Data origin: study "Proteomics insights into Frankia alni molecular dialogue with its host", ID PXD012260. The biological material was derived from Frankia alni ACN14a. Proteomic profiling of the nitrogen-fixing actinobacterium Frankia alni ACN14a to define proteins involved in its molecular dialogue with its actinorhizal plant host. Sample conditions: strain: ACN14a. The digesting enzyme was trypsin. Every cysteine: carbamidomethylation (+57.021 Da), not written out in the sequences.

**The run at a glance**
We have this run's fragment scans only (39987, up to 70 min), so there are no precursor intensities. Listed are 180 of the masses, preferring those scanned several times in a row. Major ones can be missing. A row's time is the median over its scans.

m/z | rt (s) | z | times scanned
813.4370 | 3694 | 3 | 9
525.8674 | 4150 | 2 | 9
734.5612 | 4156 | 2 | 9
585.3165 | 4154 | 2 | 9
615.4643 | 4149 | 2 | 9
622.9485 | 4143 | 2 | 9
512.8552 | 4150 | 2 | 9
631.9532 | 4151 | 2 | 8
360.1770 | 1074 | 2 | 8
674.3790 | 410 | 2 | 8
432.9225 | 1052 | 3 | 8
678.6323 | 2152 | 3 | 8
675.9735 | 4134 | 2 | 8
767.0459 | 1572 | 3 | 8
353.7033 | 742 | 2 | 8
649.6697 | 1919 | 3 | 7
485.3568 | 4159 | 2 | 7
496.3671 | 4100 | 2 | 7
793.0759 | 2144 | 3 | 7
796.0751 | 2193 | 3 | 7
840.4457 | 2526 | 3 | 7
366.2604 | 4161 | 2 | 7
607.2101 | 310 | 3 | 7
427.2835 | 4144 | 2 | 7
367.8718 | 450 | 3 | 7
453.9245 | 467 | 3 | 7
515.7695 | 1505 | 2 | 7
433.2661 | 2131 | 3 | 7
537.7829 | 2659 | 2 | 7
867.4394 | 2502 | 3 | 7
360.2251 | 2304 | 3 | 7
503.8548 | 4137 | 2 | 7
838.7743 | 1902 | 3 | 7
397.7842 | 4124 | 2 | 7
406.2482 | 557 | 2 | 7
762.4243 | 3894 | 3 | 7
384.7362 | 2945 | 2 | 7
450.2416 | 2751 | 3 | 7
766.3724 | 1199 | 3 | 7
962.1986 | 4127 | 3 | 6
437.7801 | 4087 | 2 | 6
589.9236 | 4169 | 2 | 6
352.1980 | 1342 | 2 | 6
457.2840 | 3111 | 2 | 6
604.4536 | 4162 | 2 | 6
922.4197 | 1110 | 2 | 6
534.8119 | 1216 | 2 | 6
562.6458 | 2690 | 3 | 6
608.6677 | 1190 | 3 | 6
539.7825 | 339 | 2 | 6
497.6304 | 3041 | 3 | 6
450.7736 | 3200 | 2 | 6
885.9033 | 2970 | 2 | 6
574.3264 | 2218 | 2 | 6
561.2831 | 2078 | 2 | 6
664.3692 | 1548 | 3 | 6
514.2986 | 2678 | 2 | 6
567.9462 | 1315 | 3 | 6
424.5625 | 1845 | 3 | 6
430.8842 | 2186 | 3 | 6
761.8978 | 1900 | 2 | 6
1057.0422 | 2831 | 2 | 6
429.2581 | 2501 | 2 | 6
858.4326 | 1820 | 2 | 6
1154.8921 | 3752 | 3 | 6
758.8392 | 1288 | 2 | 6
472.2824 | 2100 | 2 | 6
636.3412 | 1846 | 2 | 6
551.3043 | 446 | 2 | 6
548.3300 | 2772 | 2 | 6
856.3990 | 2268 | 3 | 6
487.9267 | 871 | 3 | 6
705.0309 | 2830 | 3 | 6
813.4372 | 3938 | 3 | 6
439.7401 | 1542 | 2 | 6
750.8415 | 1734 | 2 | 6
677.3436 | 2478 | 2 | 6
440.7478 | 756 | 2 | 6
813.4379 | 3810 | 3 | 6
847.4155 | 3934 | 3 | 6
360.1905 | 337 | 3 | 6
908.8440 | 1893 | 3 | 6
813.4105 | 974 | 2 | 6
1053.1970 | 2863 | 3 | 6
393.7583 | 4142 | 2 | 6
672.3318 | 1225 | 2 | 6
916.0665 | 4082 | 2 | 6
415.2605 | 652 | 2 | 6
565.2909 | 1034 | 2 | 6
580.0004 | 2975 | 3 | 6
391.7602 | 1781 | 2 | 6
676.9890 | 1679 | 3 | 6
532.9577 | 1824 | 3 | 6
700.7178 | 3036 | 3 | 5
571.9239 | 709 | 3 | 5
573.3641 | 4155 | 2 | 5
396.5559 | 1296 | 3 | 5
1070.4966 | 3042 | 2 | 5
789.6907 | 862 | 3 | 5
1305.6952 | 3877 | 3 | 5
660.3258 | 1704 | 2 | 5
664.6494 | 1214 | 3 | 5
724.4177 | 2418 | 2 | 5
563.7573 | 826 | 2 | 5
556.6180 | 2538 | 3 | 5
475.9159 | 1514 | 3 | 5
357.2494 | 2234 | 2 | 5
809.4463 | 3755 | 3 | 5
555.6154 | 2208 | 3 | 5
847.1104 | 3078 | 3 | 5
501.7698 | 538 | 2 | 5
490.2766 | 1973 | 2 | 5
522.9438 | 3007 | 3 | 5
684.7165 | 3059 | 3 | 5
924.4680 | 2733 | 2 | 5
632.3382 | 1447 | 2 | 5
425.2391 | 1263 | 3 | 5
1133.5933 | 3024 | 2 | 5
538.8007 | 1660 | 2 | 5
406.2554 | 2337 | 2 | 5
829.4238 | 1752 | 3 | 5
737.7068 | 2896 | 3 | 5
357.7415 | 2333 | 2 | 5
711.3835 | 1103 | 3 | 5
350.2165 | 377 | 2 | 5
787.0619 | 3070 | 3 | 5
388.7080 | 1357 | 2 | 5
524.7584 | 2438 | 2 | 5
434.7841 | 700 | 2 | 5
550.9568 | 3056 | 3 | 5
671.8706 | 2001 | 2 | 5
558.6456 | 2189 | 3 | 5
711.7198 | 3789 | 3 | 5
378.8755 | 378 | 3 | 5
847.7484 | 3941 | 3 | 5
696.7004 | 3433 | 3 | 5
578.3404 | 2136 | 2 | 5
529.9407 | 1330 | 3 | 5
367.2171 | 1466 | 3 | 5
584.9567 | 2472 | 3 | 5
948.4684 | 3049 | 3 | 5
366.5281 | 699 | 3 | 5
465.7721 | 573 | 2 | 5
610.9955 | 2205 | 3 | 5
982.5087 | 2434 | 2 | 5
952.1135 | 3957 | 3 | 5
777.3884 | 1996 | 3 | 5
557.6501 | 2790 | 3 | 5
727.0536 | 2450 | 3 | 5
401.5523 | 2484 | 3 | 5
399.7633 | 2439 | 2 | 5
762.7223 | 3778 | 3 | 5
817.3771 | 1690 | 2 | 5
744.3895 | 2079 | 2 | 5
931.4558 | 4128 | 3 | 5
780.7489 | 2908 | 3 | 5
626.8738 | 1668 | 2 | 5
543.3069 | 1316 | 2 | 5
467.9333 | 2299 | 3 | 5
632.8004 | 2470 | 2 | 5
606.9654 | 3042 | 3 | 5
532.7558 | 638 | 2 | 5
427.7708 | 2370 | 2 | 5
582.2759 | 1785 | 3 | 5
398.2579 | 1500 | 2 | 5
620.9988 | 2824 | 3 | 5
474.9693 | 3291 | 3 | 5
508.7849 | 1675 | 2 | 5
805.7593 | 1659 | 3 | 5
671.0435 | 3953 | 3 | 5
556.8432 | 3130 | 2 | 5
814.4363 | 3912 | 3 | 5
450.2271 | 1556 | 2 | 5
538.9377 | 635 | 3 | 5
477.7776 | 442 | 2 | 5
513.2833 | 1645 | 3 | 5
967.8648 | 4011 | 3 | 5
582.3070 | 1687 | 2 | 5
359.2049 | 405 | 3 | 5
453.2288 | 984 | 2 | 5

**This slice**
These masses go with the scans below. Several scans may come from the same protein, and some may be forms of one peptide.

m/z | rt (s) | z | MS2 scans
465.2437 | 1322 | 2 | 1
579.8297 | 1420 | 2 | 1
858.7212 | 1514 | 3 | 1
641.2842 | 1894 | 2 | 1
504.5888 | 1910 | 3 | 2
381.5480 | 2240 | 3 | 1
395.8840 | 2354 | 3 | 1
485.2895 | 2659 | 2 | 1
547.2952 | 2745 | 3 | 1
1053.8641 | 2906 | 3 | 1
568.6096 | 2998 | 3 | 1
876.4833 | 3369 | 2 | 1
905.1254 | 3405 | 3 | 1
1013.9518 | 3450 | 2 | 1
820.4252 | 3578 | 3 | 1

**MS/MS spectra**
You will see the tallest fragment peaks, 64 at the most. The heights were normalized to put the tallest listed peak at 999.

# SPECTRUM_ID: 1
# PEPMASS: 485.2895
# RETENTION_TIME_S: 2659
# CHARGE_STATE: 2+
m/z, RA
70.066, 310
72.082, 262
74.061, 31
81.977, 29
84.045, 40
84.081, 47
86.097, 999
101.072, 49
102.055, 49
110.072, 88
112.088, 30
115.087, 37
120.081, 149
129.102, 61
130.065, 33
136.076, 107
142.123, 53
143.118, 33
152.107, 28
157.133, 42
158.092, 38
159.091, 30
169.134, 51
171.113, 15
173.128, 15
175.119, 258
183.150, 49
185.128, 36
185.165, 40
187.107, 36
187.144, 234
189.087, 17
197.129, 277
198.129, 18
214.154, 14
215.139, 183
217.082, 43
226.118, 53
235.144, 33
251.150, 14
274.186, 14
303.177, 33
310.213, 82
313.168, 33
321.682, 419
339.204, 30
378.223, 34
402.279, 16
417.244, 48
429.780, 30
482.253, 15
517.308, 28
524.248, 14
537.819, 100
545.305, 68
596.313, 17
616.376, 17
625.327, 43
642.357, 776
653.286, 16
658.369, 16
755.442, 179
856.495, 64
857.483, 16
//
Best hit: LTLPQLER (prob. 99%)
Protein: site-specific DNA-methyltransferase (adenine-specific) (FRAAL4992, Q0RFV7)
Annotated peaks: 70.07 = imm. P, 74.06 = imm. T, 84.05 = imm. E-H2O, 86.10 = imm. L/I, 101.07 = imm. Q, 102.06 = imm. E, 112.09 = imm. R-NH3, 158.09 = y_1-NH3, 175.12 = y_1, 187.14 = a_2, 197.13 = b_2-H2O, 215.14 = b_2, 226.12 = internal-PQ, 310.21 = b_3-H2O, 313.17 = y_5-NH3²⁺, 321.68 = y_5²⁺, 339.20 = internal-LPQ, 378.22 = y_6²⁺, 417.24 = y_3, 545.31 = y_4, 625.33 = y_5-NH3, 642.36 = y_5, 755.44 = y_6, 856.50 = y_7

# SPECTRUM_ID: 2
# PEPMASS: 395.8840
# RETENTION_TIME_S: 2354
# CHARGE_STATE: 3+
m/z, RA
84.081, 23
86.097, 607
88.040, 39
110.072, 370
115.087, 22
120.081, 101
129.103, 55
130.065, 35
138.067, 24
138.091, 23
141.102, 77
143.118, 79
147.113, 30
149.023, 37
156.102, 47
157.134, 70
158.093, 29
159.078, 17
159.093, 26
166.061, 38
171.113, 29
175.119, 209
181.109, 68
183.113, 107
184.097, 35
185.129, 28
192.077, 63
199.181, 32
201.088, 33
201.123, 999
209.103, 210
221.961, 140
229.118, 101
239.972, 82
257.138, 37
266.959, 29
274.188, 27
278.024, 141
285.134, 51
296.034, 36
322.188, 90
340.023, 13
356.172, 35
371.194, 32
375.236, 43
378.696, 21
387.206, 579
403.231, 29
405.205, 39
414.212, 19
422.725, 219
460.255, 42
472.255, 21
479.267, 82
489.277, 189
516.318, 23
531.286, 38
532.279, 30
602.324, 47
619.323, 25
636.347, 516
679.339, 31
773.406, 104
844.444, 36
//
Best hit: DLIAHFNTVR (prob. 99%)
Protein: site-specific DNA-methyltransferase (adenine-specific) (FRAAL4992, Q0RFV7)
Annotated peaks: 86.10 = imm. L/I, 88.04 = a_1, 110.07 = imm. H, 120.08 = imm. F, 157.13 = internal-IA-CO, 158.09 = y_1-NH3, 175.12 = y_1, 181.11 = internal-AH-CO, 185.13 = internal-IA, 201.12 = a_2, 209.10 = internal-AH, 229.12 = b_2, 257.14 = internal-HF-CO, 274.19 = y_2, 285.13 = internal-HF, 322.19 = internal-IAH, 356.17 = internal-AHF, 375.24 = y_3, 378.70 = y_6-NH3²⁺, 387.21 = y_6²⁺, 414.21 = y_7-NH3²⁺, 422.73 = y_7²⁺, 472.26 = y_4-NH3, 479.27 = y_8²⁺, 489.28 = y_4, 619.32 = y_5-NH3, 636.35 = y_5, 773.41 = y_6, 844.44 = y_7

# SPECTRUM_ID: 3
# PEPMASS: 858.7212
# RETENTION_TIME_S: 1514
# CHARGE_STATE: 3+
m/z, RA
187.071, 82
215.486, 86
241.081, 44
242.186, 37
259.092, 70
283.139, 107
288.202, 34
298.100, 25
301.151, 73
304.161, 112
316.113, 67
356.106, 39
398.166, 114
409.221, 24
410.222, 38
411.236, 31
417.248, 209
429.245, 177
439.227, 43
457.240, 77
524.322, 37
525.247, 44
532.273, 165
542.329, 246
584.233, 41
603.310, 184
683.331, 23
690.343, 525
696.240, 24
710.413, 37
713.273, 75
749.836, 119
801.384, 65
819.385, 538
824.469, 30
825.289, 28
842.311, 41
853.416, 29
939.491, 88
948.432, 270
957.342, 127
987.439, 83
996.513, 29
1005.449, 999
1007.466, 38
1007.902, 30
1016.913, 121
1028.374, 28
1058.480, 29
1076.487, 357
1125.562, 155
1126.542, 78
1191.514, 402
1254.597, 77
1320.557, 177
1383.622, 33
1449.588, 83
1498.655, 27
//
Best hit: IKAGTAPANDGEEEDAGEESADIER (prob. 99%)
Protein: site-specific DNA-methyltransferase (adenine-specific) (FRAAL4992, Q0RFV7)
Annotated peaks: 187.07 = internal-GE, 241.08 = internal-EE-H2O, 242.19 = b_2, 259.09 = internal-EE, 283.14 = internal-PAN, 301.15 = internal-AGTA, 304.16 = y_2, 316.11 = internal-GEE, 398.17 = internal-PAND, 417.25 = y_3, 524.32 = b_6-H2O, 532.27 = y_4, 542.33 = b_6, 584.23 = internal-PANDGE, 603.31 = y_5, 690.34 = y_6, 749.84 = b_15²⁺, 819.39 = y_7, 824.47 = b_9, 939.49 = b_10, 948.43 = y_8, 987.44 = y_9-H2O, 996.51 = b_11, 1005.45 = y_9, 1007.90 = y_19-H2O²⁺, 1016.91 = y_19²⁺, 1058.48 = y_10-H2O, 1076.49 = y_10, 1125.56 = b_12, 1191.51 = y_11, 1254.60 = b_13, 1320.56 = y_12, 1449.59 = y_13, 1498.66 = b_15

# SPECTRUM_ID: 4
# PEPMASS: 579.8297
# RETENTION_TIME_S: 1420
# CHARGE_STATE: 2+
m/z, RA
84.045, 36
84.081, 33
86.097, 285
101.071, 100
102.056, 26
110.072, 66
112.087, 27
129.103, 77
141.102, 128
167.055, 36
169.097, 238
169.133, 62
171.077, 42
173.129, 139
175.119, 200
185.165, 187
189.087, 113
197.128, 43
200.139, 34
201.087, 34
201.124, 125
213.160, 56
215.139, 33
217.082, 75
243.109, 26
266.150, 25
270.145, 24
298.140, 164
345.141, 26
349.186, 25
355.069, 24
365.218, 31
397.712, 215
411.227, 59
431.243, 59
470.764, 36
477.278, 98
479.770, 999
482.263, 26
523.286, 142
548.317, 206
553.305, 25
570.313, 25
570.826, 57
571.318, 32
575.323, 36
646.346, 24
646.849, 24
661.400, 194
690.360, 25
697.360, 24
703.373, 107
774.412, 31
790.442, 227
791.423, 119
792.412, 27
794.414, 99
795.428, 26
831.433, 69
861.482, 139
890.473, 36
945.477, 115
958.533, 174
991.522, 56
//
Best hit: LSPAELASSKR (prob. 99%)
Protein: site-specific DNA-methyltransferase (adenine-specific) (FRAAL4992, Q0RFV7)
Annotated peaks: 84.05 = imm. E-H2O, 84.08 = imm. K-NH3, 86.10 = imm. L/I, 102.06 = imm. E, 112.09 = imm. R-NH3, 141.10 = internal-PA-CO, 169.10 = internal-PA, 173.13 = a_2, 175.12 = y_1, 201.09 = internal-AE, 201.12 = b_2, 266.15 = y_5-NH3²⁺, 298.14 = internal-PAE, 411.23 = internal-PAEL, 431.24 = y_8²⁺, 470.76 = y_9-H2O²⁺, 477.28 = y_4, 479.77 = y_9²⁺, 482.26 = internal-PAELA, 523.29 = y_10²⁺, 548.32 = y_5, 570.83 = parent-H2O²⁺, 571.32 = parent-NH3²⁺, 661.40 = y_6, 790.44 = y_7, 861.48 = y_8, 958.53 = y_9
Likely interfering peptide: SEQVSTLTVTDNRTGK (3+), giving 217.08 = b_2, 345.14 = b_3, 575.32 = y_5, 890.47 = y_8, 991.52 = y_9

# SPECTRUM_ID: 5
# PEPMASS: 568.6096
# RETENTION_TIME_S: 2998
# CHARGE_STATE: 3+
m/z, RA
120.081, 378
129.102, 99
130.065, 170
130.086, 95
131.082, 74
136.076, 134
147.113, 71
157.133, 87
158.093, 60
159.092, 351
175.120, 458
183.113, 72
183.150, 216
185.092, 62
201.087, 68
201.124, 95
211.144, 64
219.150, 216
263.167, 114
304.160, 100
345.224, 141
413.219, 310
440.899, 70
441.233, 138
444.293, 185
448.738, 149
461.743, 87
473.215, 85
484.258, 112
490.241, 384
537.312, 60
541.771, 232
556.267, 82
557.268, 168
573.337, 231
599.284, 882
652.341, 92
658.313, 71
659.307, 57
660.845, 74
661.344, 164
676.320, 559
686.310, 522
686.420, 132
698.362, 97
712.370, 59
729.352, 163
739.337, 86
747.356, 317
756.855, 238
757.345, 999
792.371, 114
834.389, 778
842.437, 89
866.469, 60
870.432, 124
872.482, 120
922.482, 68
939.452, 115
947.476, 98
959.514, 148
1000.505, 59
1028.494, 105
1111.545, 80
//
Best hit: EREAAEALSAWWER (prob. 99%)
Protein: site-specific DNA-methyltransferase (adenine-specific) (FRAAL4992, Q0RFV7)
Annotated peaks: 158.09 = y_1-NH3, 159.09 = imm. W, 175.12 = y_1, 183.11 = internal-LS-H2O, 201.09 = internal-EA, 201.12 = internal-LS, 304.16 = y_2, 473.22 = y_3-NH3, 490.24 = y_3, 557.27 = b_5, 599.28 = b_11-NH3²⁺, 658.31 = y_4-H2O, 676.32 = y_4, 686.31 = b_6, 729.35 = y_5-H2O, 739.34 = b_7-H2O, 747.36 = y_5, 757.35 = b_7, 834.39 = y_6, 842.44 = a_8, 870.43 = b_8, 939.45 = b_9-H2O, 947.48 = y_7, 1000.51 = y_8-H2O, 1028.49 = b_10

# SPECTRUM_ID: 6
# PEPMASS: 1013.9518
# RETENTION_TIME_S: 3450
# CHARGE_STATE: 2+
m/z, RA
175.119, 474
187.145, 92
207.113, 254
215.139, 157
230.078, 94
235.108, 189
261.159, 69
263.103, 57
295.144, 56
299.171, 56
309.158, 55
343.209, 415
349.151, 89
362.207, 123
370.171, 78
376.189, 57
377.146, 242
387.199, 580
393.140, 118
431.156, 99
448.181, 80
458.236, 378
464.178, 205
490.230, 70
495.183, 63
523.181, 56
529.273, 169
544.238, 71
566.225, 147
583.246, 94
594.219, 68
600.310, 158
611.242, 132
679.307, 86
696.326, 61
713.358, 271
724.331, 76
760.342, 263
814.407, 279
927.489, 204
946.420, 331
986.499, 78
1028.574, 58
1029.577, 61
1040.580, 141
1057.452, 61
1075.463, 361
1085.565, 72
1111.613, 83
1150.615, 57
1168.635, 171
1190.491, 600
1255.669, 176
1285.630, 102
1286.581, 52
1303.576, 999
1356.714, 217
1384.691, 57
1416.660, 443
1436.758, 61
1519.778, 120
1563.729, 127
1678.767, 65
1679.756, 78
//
Best hit: AYNDFILDEWCAAAPDR (prob. 99%)
Protein: Amidohydrolase-related domain-containing protein (FRAAL3237, Q0RKS4)
Annotated peaks: 175.12 = y_1, 207.11 = a_2, 230.08 = internal-ND, 235.11 = b_2, 261.16 = internal-FI, 263.10 = internal-DF, 349.15 = b_3, 370.17 = y_3-NH3, 376.19 = internal-DFI, 377.15 = internal-NDF, 387.20 = y_3, 393.14 = internal-YND, 431.16 = internal-DEW, 458.24 = y_4, 464.18 = b_4, 490.23 = internal-NDFI, 529.27 = y_5, 544.24 = internal-LDEW, 594.22 = b_5-NH3, 600.31 = y_6, 611.24 = b_5, 724.33 = b_6, 760.34 = y_7, 946.42 = y_8, 1057.45 = y_9-H2O, 1075.46 = y_9, 1190.49 = y_10, 1303.58 = y_11, 1416.66 = y_12, 1563.73 = y_13, 1678.77 = y_14, 1679.76 = y_14+i

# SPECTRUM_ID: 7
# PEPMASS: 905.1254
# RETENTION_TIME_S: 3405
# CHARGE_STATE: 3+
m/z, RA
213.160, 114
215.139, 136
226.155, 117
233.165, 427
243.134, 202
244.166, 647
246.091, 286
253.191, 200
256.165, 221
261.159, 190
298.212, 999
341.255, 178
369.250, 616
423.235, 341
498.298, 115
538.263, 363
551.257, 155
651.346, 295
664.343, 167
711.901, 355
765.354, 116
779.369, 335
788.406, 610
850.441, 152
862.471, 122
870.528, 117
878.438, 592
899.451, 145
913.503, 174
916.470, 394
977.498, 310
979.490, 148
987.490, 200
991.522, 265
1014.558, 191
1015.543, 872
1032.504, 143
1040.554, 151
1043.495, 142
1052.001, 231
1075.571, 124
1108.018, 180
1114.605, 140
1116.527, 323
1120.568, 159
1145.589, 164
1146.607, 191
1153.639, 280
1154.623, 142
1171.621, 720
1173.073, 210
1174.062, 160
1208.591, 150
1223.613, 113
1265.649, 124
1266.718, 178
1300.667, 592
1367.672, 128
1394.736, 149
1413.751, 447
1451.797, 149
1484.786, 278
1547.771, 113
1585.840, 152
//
Best hit: ALLALEECNNTALEGVVQHIDFTR (prob. 99%)
Protein: site-specific DNA-methyltransferase (adenine-specific) (FRAAL4992, Q0RFV7)
Annotated peaks: 215.14 = internal-LE-CO, 243.13 = internal-LE, 256.17 = internal-GVV, 298.21 = b_3, 341.26 = a_4, 369.25 = b_4, 423.24 = y_3, 538.26 = y_4, 651.35 = y_5, 788.41 = y_6, 850.44 = y_15²⁺, 899.45 = parent-NH3³⁺, 916.47 = y_7, 987.49 = y_17²⁺, 1015.54 = y_8, 1043.50 = y_18-NH3²⁺, 1052.00 = y_18²⁺, 1108.02 = y_19-NH3²⁺, 1114.61 = y_9, 1116.53 = y_19²⁺, 1171.62 = y_10, 1173.07 = y_20²⁺, 1208.59 = y_21²⁺, 1300.67 = y_11, 1413.75 = y_12, 1484.79 = y_13, 1585.84 = y_14

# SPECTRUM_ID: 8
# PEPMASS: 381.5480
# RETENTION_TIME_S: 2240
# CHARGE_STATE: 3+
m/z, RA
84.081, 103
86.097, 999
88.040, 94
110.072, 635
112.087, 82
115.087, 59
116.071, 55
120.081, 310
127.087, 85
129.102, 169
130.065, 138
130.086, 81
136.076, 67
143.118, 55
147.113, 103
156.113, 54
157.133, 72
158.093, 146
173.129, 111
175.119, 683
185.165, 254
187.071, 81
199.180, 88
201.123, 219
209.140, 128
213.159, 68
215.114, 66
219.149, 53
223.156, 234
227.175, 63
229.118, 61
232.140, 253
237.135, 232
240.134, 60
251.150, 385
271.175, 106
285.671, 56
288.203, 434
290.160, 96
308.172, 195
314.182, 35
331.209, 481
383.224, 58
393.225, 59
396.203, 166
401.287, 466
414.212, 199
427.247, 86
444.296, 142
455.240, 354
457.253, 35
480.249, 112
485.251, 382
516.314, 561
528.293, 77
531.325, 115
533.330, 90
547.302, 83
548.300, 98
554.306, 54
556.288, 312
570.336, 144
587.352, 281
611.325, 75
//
Best hit: HLYAAADILR (prob. 99%)
Protein: site-specific DNA-methyltransferase (adenine-specific) (FRAAL4992, Q0RFV7)
Annotated peaks: 86.10 = imm. L/I, 88.04 = imm. D, 110.07 = imm. H, 112.09 = imm. R-NH3, 136.08 = imm. Y, 158.09 = y_1-NH3, 175.12 = y_1, 187.07 = internal-AD, 199.18 = internal-IL-CO, 201.12 = internal-DI-CO, 223.16 = a_2, 227.18 = internal-IL, 229.12 = internal-DI, 251.15 = b_2, 271.18 = y_2-NH3, 288.20 = y_2, 396.20 = b_3-H2O, 401.29 = y_3, 414.21 = b_3, 457.25 = a_4, 485.25 = b_4, 516.31 = y_4, 528.29 = a_5, 556.29 = b_5, 587.35 = y_5

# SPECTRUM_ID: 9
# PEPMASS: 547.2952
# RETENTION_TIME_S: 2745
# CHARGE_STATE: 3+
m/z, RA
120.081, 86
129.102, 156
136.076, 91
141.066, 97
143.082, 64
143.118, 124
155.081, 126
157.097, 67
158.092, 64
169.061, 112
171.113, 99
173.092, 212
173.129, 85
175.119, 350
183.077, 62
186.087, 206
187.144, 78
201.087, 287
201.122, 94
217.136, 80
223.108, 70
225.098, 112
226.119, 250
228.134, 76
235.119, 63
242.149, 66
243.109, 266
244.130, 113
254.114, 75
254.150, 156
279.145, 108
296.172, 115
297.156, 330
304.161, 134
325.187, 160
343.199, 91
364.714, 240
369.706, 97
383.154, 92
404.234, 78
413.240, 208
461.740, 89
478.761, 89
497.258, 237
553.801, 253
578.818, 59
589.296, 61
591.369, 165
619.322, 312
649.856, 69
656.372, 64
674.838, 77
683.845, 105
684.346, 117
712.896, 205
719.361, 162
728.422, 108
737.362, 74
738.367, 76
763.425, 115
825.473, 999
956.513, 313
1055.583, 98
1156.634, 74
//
Best hit: ANGVAATVMPHGVLFR (prob. 99%)
Protein: site-specific DNA-methyltransferase (adenine-specific) (FRAAL4992, Q0RFV7)
Annotated peaks: 120.08 = imm. F, 158.09 = a_2, 169.06 = b_2-NH3, 175.12 = y_1, 186.09 = b_2, 225.10 = b_3-H2O, 226.12 = internal-AAT-H2O, 228.13 = internal-GVA, 242.15 = internal-VAA, 243.11 = b_3, 244.13 = internal-AAT, 343.20 = internal-VAAT, 364.71 = y_6²⁺, 413.24 = y_7²⁺, 478.76 = y_8²⁺, 578.82 = y_10²⁺, 649.86 = y_12²⁺, 728.42 = y_6, 825.47 = y_7, 956.51 = y_8, 1055.58 = y_9, 1156.63 = y_10

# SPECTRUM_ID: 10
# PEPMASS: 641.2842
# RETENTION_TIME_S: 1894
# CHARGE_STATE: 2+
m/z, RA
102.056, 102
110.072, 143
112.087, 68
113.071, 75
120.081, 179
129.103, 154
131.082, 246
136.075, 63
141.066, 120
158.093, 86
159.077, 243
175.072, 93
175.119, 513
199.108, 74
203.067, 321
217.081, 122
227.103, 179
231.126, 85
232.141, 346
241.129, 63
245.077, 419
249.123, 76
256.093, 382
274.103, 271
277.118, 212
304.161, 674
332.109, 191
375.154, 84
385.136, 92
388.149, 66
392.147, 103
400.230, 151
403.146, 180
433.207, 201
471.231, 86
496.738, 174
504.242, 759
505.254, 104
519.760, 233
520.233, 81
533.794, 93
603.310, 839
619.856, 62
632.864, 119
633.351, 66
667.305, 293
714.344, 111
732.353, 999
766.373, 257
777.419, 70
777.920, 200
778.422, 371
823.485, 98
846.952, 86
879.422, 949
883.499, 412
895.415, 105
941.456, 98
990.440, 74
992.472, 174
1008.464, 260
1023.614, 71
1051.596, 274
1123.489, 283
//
Best hit: ASDEFEVAEER (prob. 99%)
Protein: site-specific DNA-methyltransferase (adenine-specific) (FRAAL4992, Q0RFV7)
Annotated peaks: 102.06 = imm. E, 112.09 = imm. R-NH3, 120.08 = imm. F, 131.08 = a_2, 141.07 = b_2-H2O, 158.09 = y_1-NH3, 159.08 = b_2, 175.07 = internal-SD-CO, 175.12 = y_1, 203.07 = internal-SD, 217.08 = internal-DE-CO, 245.08 = internal-DE, 249.12 = internal-EF-CO, 256.09 = b_3-H2O, 274.10 = b_3, 277.12 = internal-EF, 304.16 = y_2, 332.11 = internal-SDE, 375.15 = a_4, 385.14 = b_4-H2O, 392.15 = internal-DEF, 403.15 = b_4, 433.21 = y_3, 504.24 = y_4, 603.31 = y_5, 714.34 = y_6-H2O, 732.35 = y_6, 879.42 = y_7, 1008.46 = y_8, 1123.49 = y_9

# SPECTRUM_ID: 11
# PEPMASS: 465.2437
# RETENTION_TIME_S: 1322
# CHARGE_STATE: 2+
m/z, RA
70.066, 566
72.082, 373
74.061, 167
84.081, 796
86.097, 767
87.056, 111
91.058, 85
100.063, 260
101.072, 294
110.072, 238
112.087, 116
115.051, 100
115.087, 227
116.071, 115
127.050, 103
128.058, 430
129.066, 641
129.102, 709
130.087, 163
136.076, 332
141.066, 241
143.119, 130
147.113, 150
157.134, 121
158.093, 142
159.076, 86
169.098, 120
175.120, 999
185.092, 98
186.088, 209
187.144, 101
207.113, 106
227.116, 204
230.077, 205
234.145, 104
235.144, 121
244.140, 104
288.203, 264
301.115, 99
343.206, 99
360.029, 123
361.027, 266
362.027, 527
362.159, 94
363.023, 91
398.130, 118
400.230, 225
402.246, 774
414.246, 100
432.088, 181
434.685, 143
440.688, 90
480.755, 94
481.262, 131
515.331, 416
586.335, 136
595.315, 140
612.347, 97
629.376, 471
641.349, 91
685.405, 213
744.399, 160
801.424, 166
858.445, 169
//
Best hit: AGGDNLNIR (prob. 99%)
Protein: site-specific DNA-methyltransferase (adenine-specific) (FRAAL4992, Q0RFV7)
Annotated peaks: 86.10 = imm. L/I, 87.06 = imm. N, 101.07 = a_2, 112.09 = imm. R-NH3, 129.07 = b_2, 158.09 = a_3, 175.12 = y_1, 186.09 = b_3, 230.08 = internal-GGD, 288.20 = y_2, 301.12 = b_4, 398.13 = b_5-NH3, 402.25 = y_3, 515.33 = y_4, 612.35 = y_5-NH3, 629.38 = y_5, 744.40 = y_6, 801.42 = y_7, 858.45 = y_8

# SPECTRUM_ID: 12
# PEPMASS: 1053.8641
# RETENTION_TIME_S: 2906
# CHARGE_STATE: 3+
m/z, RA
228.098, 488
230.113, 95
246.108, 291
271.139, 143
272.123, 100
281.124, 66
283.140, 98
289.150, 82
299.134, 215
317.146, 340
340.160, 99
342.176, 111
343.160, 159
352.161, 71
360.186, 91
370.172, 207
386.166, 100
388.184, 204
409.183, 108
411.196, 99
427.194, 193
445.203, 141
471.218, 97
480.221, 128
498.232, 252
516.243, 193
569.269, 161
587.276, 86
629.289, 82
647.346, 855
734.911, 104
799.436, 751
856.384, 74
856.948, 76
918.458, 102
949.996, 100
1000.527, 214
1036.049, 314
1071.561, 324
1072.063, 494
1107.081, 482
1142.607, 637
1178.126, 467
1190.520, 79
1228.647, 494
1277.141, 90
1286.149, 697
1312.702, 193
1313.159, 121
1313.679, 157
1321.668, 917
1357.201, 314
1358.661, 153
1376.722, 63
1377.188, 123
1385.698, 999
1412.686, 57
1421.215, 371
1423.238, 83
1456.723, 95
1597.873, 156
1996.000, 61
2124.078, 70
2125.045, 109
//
Best hit: unassigned
Several fragments fit a peptide of similar m/z: SSAAAGAADTAAAAATSVDERPVVVGVDGSAGSLR (3+), giving 246.11 = b_3, 317.15 = b_4, 388.18 = b_5, 445.20 = b_6, 516.24 = b_7, 587.28 = b_8, 647.35 = y_7, 918.46 = y_10, 1597.87 = y_16

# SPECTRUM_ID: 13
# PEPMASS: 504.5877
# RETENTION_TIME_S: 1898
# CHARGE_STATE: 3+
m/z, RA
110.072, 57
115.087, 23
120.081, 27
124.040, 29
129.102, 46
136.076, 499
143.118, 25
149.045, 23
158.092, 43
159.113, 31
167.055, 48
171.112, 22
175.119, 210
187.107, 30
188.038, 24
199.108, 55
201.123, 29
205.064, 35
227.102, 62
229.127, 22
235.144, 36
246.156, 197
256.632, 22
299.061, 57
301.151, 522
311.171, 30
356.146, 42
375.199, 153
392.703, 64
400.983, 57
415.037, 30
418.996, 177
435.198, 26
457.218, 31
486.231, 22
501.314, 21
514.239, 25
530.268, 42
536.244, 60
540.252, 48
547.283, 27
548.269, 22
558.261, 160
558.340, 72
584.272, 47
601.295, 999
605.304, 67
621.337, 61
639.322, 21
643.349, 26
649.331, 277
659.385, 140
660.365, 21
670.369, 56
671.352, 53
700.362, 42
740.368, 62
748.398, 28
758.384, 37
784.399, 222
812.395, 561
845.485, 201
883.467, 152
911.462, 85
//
Best hit: YRDTLYVPEEAR (prob. 99%)
Protein: site-specific DNA-methyltransferase (adenine-specific) (FRAAL4992, Q0RFV7)
Annotated peaks: 136.08 = imm. Y, 158.09 = y_1-NH3, 175.12 = y_1, 199.11 = internal-PE-CO, 227.10 = internal-PE, 229.13 = y_2-NH3, 246.16 = y_2, 301.15 = y_5²⁺, 356.15 = internal-PEE, 375.20 = y_3, 435.20 = b_3, 486.23 = y_4-H2O, 536.24 = b_4, 584.27 = y_5-NH3, 601.30 = y_5, 621.34 = a_5, 649.33 = b_5, 700.36 = y_6, 784.40 = a_6, 812.40 = b_6, 883.47 = a_7, 911.46 = b_7

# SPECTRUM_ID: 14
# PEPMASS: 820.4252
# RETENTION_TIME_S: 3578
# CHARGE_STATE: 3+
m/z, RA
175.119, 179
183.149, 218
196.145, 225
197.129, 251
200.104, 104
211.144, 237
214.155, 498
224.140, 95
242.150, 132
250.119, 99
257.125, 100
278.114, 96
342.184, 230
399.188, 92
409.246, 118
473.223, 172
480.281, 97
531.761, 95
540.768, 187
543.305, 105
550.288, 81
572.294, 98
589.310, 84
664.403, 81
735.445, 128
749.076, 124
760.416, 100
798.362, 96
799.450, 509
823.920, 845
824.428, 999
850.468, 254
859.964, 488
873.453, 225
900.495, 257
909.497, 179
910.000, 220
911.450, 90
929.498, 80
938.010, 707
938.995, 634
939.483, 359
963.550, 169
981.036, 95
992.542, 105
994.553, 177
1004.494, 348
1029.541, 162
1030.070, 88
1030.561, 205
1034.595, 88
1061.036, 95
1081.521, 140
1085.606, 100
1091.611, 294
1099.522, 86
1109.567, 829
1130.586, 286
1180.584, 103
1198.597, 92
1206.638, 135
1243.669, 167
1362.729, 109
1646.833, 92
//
Best hit: QIPLMMVPYWDVEAAAAEIRR (prob. 90%)
Protein: Amidohydrolase-related domain-containing protein (FRAAL3237, Q0RKS4)
Annotated peaks: 175.12 = y_1, 214.16 = a_2, 224.14 = b_2-H2O, 242.15 = b_2, 342.18 = internal-PLM, 473.22 = internal-PLMM, 543.31 = y_10²⁺, 572.29 = internal-PLMMV, 823.92 = y_14²⁺, 824.43 = y_14²⁺+i, 873.45 = y_15²⁺, 1004.49 = y_17²⁺, 1061.04 = y_18²⁺, 1085.61 = y_10, 1109.57 = y_19²⁺, 1646.83 = y_14
Likely interfering peptide: NYGVDVTIVEFLDR (2+), giving 278.11 = b_2, 992.54 = y_8, 1091.61 = y_9, 1206.64 = y_10, 1362.73 = y_12

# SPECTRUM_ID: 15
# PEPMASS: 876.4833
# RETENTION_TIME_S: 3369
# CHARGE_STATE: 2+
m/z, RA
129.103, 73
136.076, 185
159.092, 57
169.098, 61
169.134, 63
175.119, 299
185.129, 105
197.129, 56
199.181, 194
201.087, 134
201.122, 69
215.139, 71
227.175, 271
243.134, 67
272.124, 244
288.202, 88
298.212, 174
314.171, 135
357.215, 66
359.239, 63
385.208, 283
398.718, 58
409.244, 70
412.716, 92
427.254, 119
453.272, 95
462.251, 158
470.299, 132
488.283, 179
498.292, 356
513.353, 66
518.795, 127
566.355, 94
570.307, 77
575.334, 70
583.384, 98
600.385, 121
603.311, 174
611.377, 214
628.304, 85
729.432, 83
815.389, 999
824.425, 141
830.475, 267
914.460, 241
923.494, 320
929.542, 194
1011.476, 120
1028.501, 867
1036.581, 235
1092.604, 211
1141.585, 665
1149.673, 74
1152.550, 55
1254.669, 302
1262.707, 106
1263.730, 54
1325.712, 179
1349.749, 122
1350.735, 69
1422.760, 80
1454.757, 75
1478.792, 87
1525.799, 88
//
Best hit: LLAEALINVPDDEALR (prob. 99%)
Protein: Amidohydrolase-related domain-containing protein (FRAAL3237, Q0RKS4)
Annotated peaks: 169.13 = internal-VP-CO, 175.12 = y_1, 185.13 = internal-LA, 197.13 = internal-VP, 199.18 = a_2, 201.09 = internal-AE, 227.18 = b_2, 272.12 = internal-AEA, 288.20 = y_2, 298.21 = b_3, 314.17 = internal-LAE, 359.24 = y_3, 385.21 = internal-LAEA, 409.24 = b_4-H2O, 427.25 = b_4, 470.30 = a_5, 488.28 = y_4, 498.29 = b_5, 583.38 = a_6, 603.31 = y_5, 611.38 = b_6, 815.39 = y_7, 914.46 = y_8, 1011.48 = y_9-NH3, 1028.50 = y_9, 1141.59 = y_10, 1254.67 = y_11, 1325.71 = y_12, 1454.76 = y_13, 1525.80 = y_14

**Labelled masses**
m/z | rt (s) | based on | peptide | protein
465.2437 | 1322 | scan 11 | AGGDNLNIR | site-specific DNA-methyltransferase (adenine-specific) (Q0RFV7)
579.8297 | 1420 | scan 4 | LSPAELASSKR | site-specific DNA-methyltransferase (adenine-specific) (Q0RFV7)
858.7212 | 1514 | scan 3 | IKAGTAPANDGEEEDAGEESADIER | site-specific DNA-methyltransferase (adenine-specific) (Q0RFV7)
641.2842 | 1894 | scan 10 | ASDEFEVAEER | site-specific DNA-methyltransferase (adenine-specific) (Q0RFV7)
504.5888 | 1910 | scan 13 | YRDTLYVPEEAR | site-specific DNA-methyltransferase (adenine-specific) (Q0RFV7)
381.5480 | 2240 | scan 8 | HLYAAADILR | site-specific DNA-methyltransferase (adenine-specific) (Q0RFV7)
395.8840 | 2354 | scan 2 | DLIAHFNTVR | site-specific DNA-methyltransferase (adenine-specific) (Q0RFV7)
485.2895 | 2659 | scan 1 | LTLPQLER | site-specific DNA-methyltransferase (adenine-specific) (Q0RFV7)
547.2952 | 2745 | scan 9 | ANGVAATVMPHGVLFR | site-specific DNA-methyltransferase (adenine-specific) (Q0RFV7)
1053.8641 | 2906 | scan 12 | unknown | -
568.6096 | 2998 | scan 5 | EREAAEALSAWWER | site-specific DNA-methyltransferase (adenine-specific) (Q0RFV7)
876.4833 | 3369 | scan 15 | LLAEALINVPDDEALR | Amidohydrolase-related domain-containing protein (Q0RKS4)
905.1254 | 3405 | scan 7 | ALLALEECNNTALEGVVQHIDFTR | site-specific DNA-methyltransferase (adenine-specific) (Q0RFV7)
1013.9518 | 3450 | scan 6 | AYNDFILDEWCAAAPDR | Amidohydrolase-related domain-containing protein (Q0RKS4)
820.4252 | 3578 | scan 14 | QIPLMMVPYWDVEAAAAEIRR | Amidohydrolase-related domain-containing protein (Q0RKS4)

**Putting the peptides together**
- Scans 1, 2, 3, 4, 5, 7, 8, 9, 10, 11 and 13: 11 peptides of site-specific DNA-methyltransferase (adenine-specific) (FRAAL4992, Q0RFV7). These scans cover residues 6-23, 44-54, 79-90, 109-132, 146-155, 338-353, 457-465, 542-555 and 673-708 of its 806 residues.
- Scans 6, 14 and 15: 3 peptides of Amidohydrolase-related domain-containing protein (FRAAL3237, Q0RKS4). These scans cover residues 131-168 and 348-363 of its 379 residues.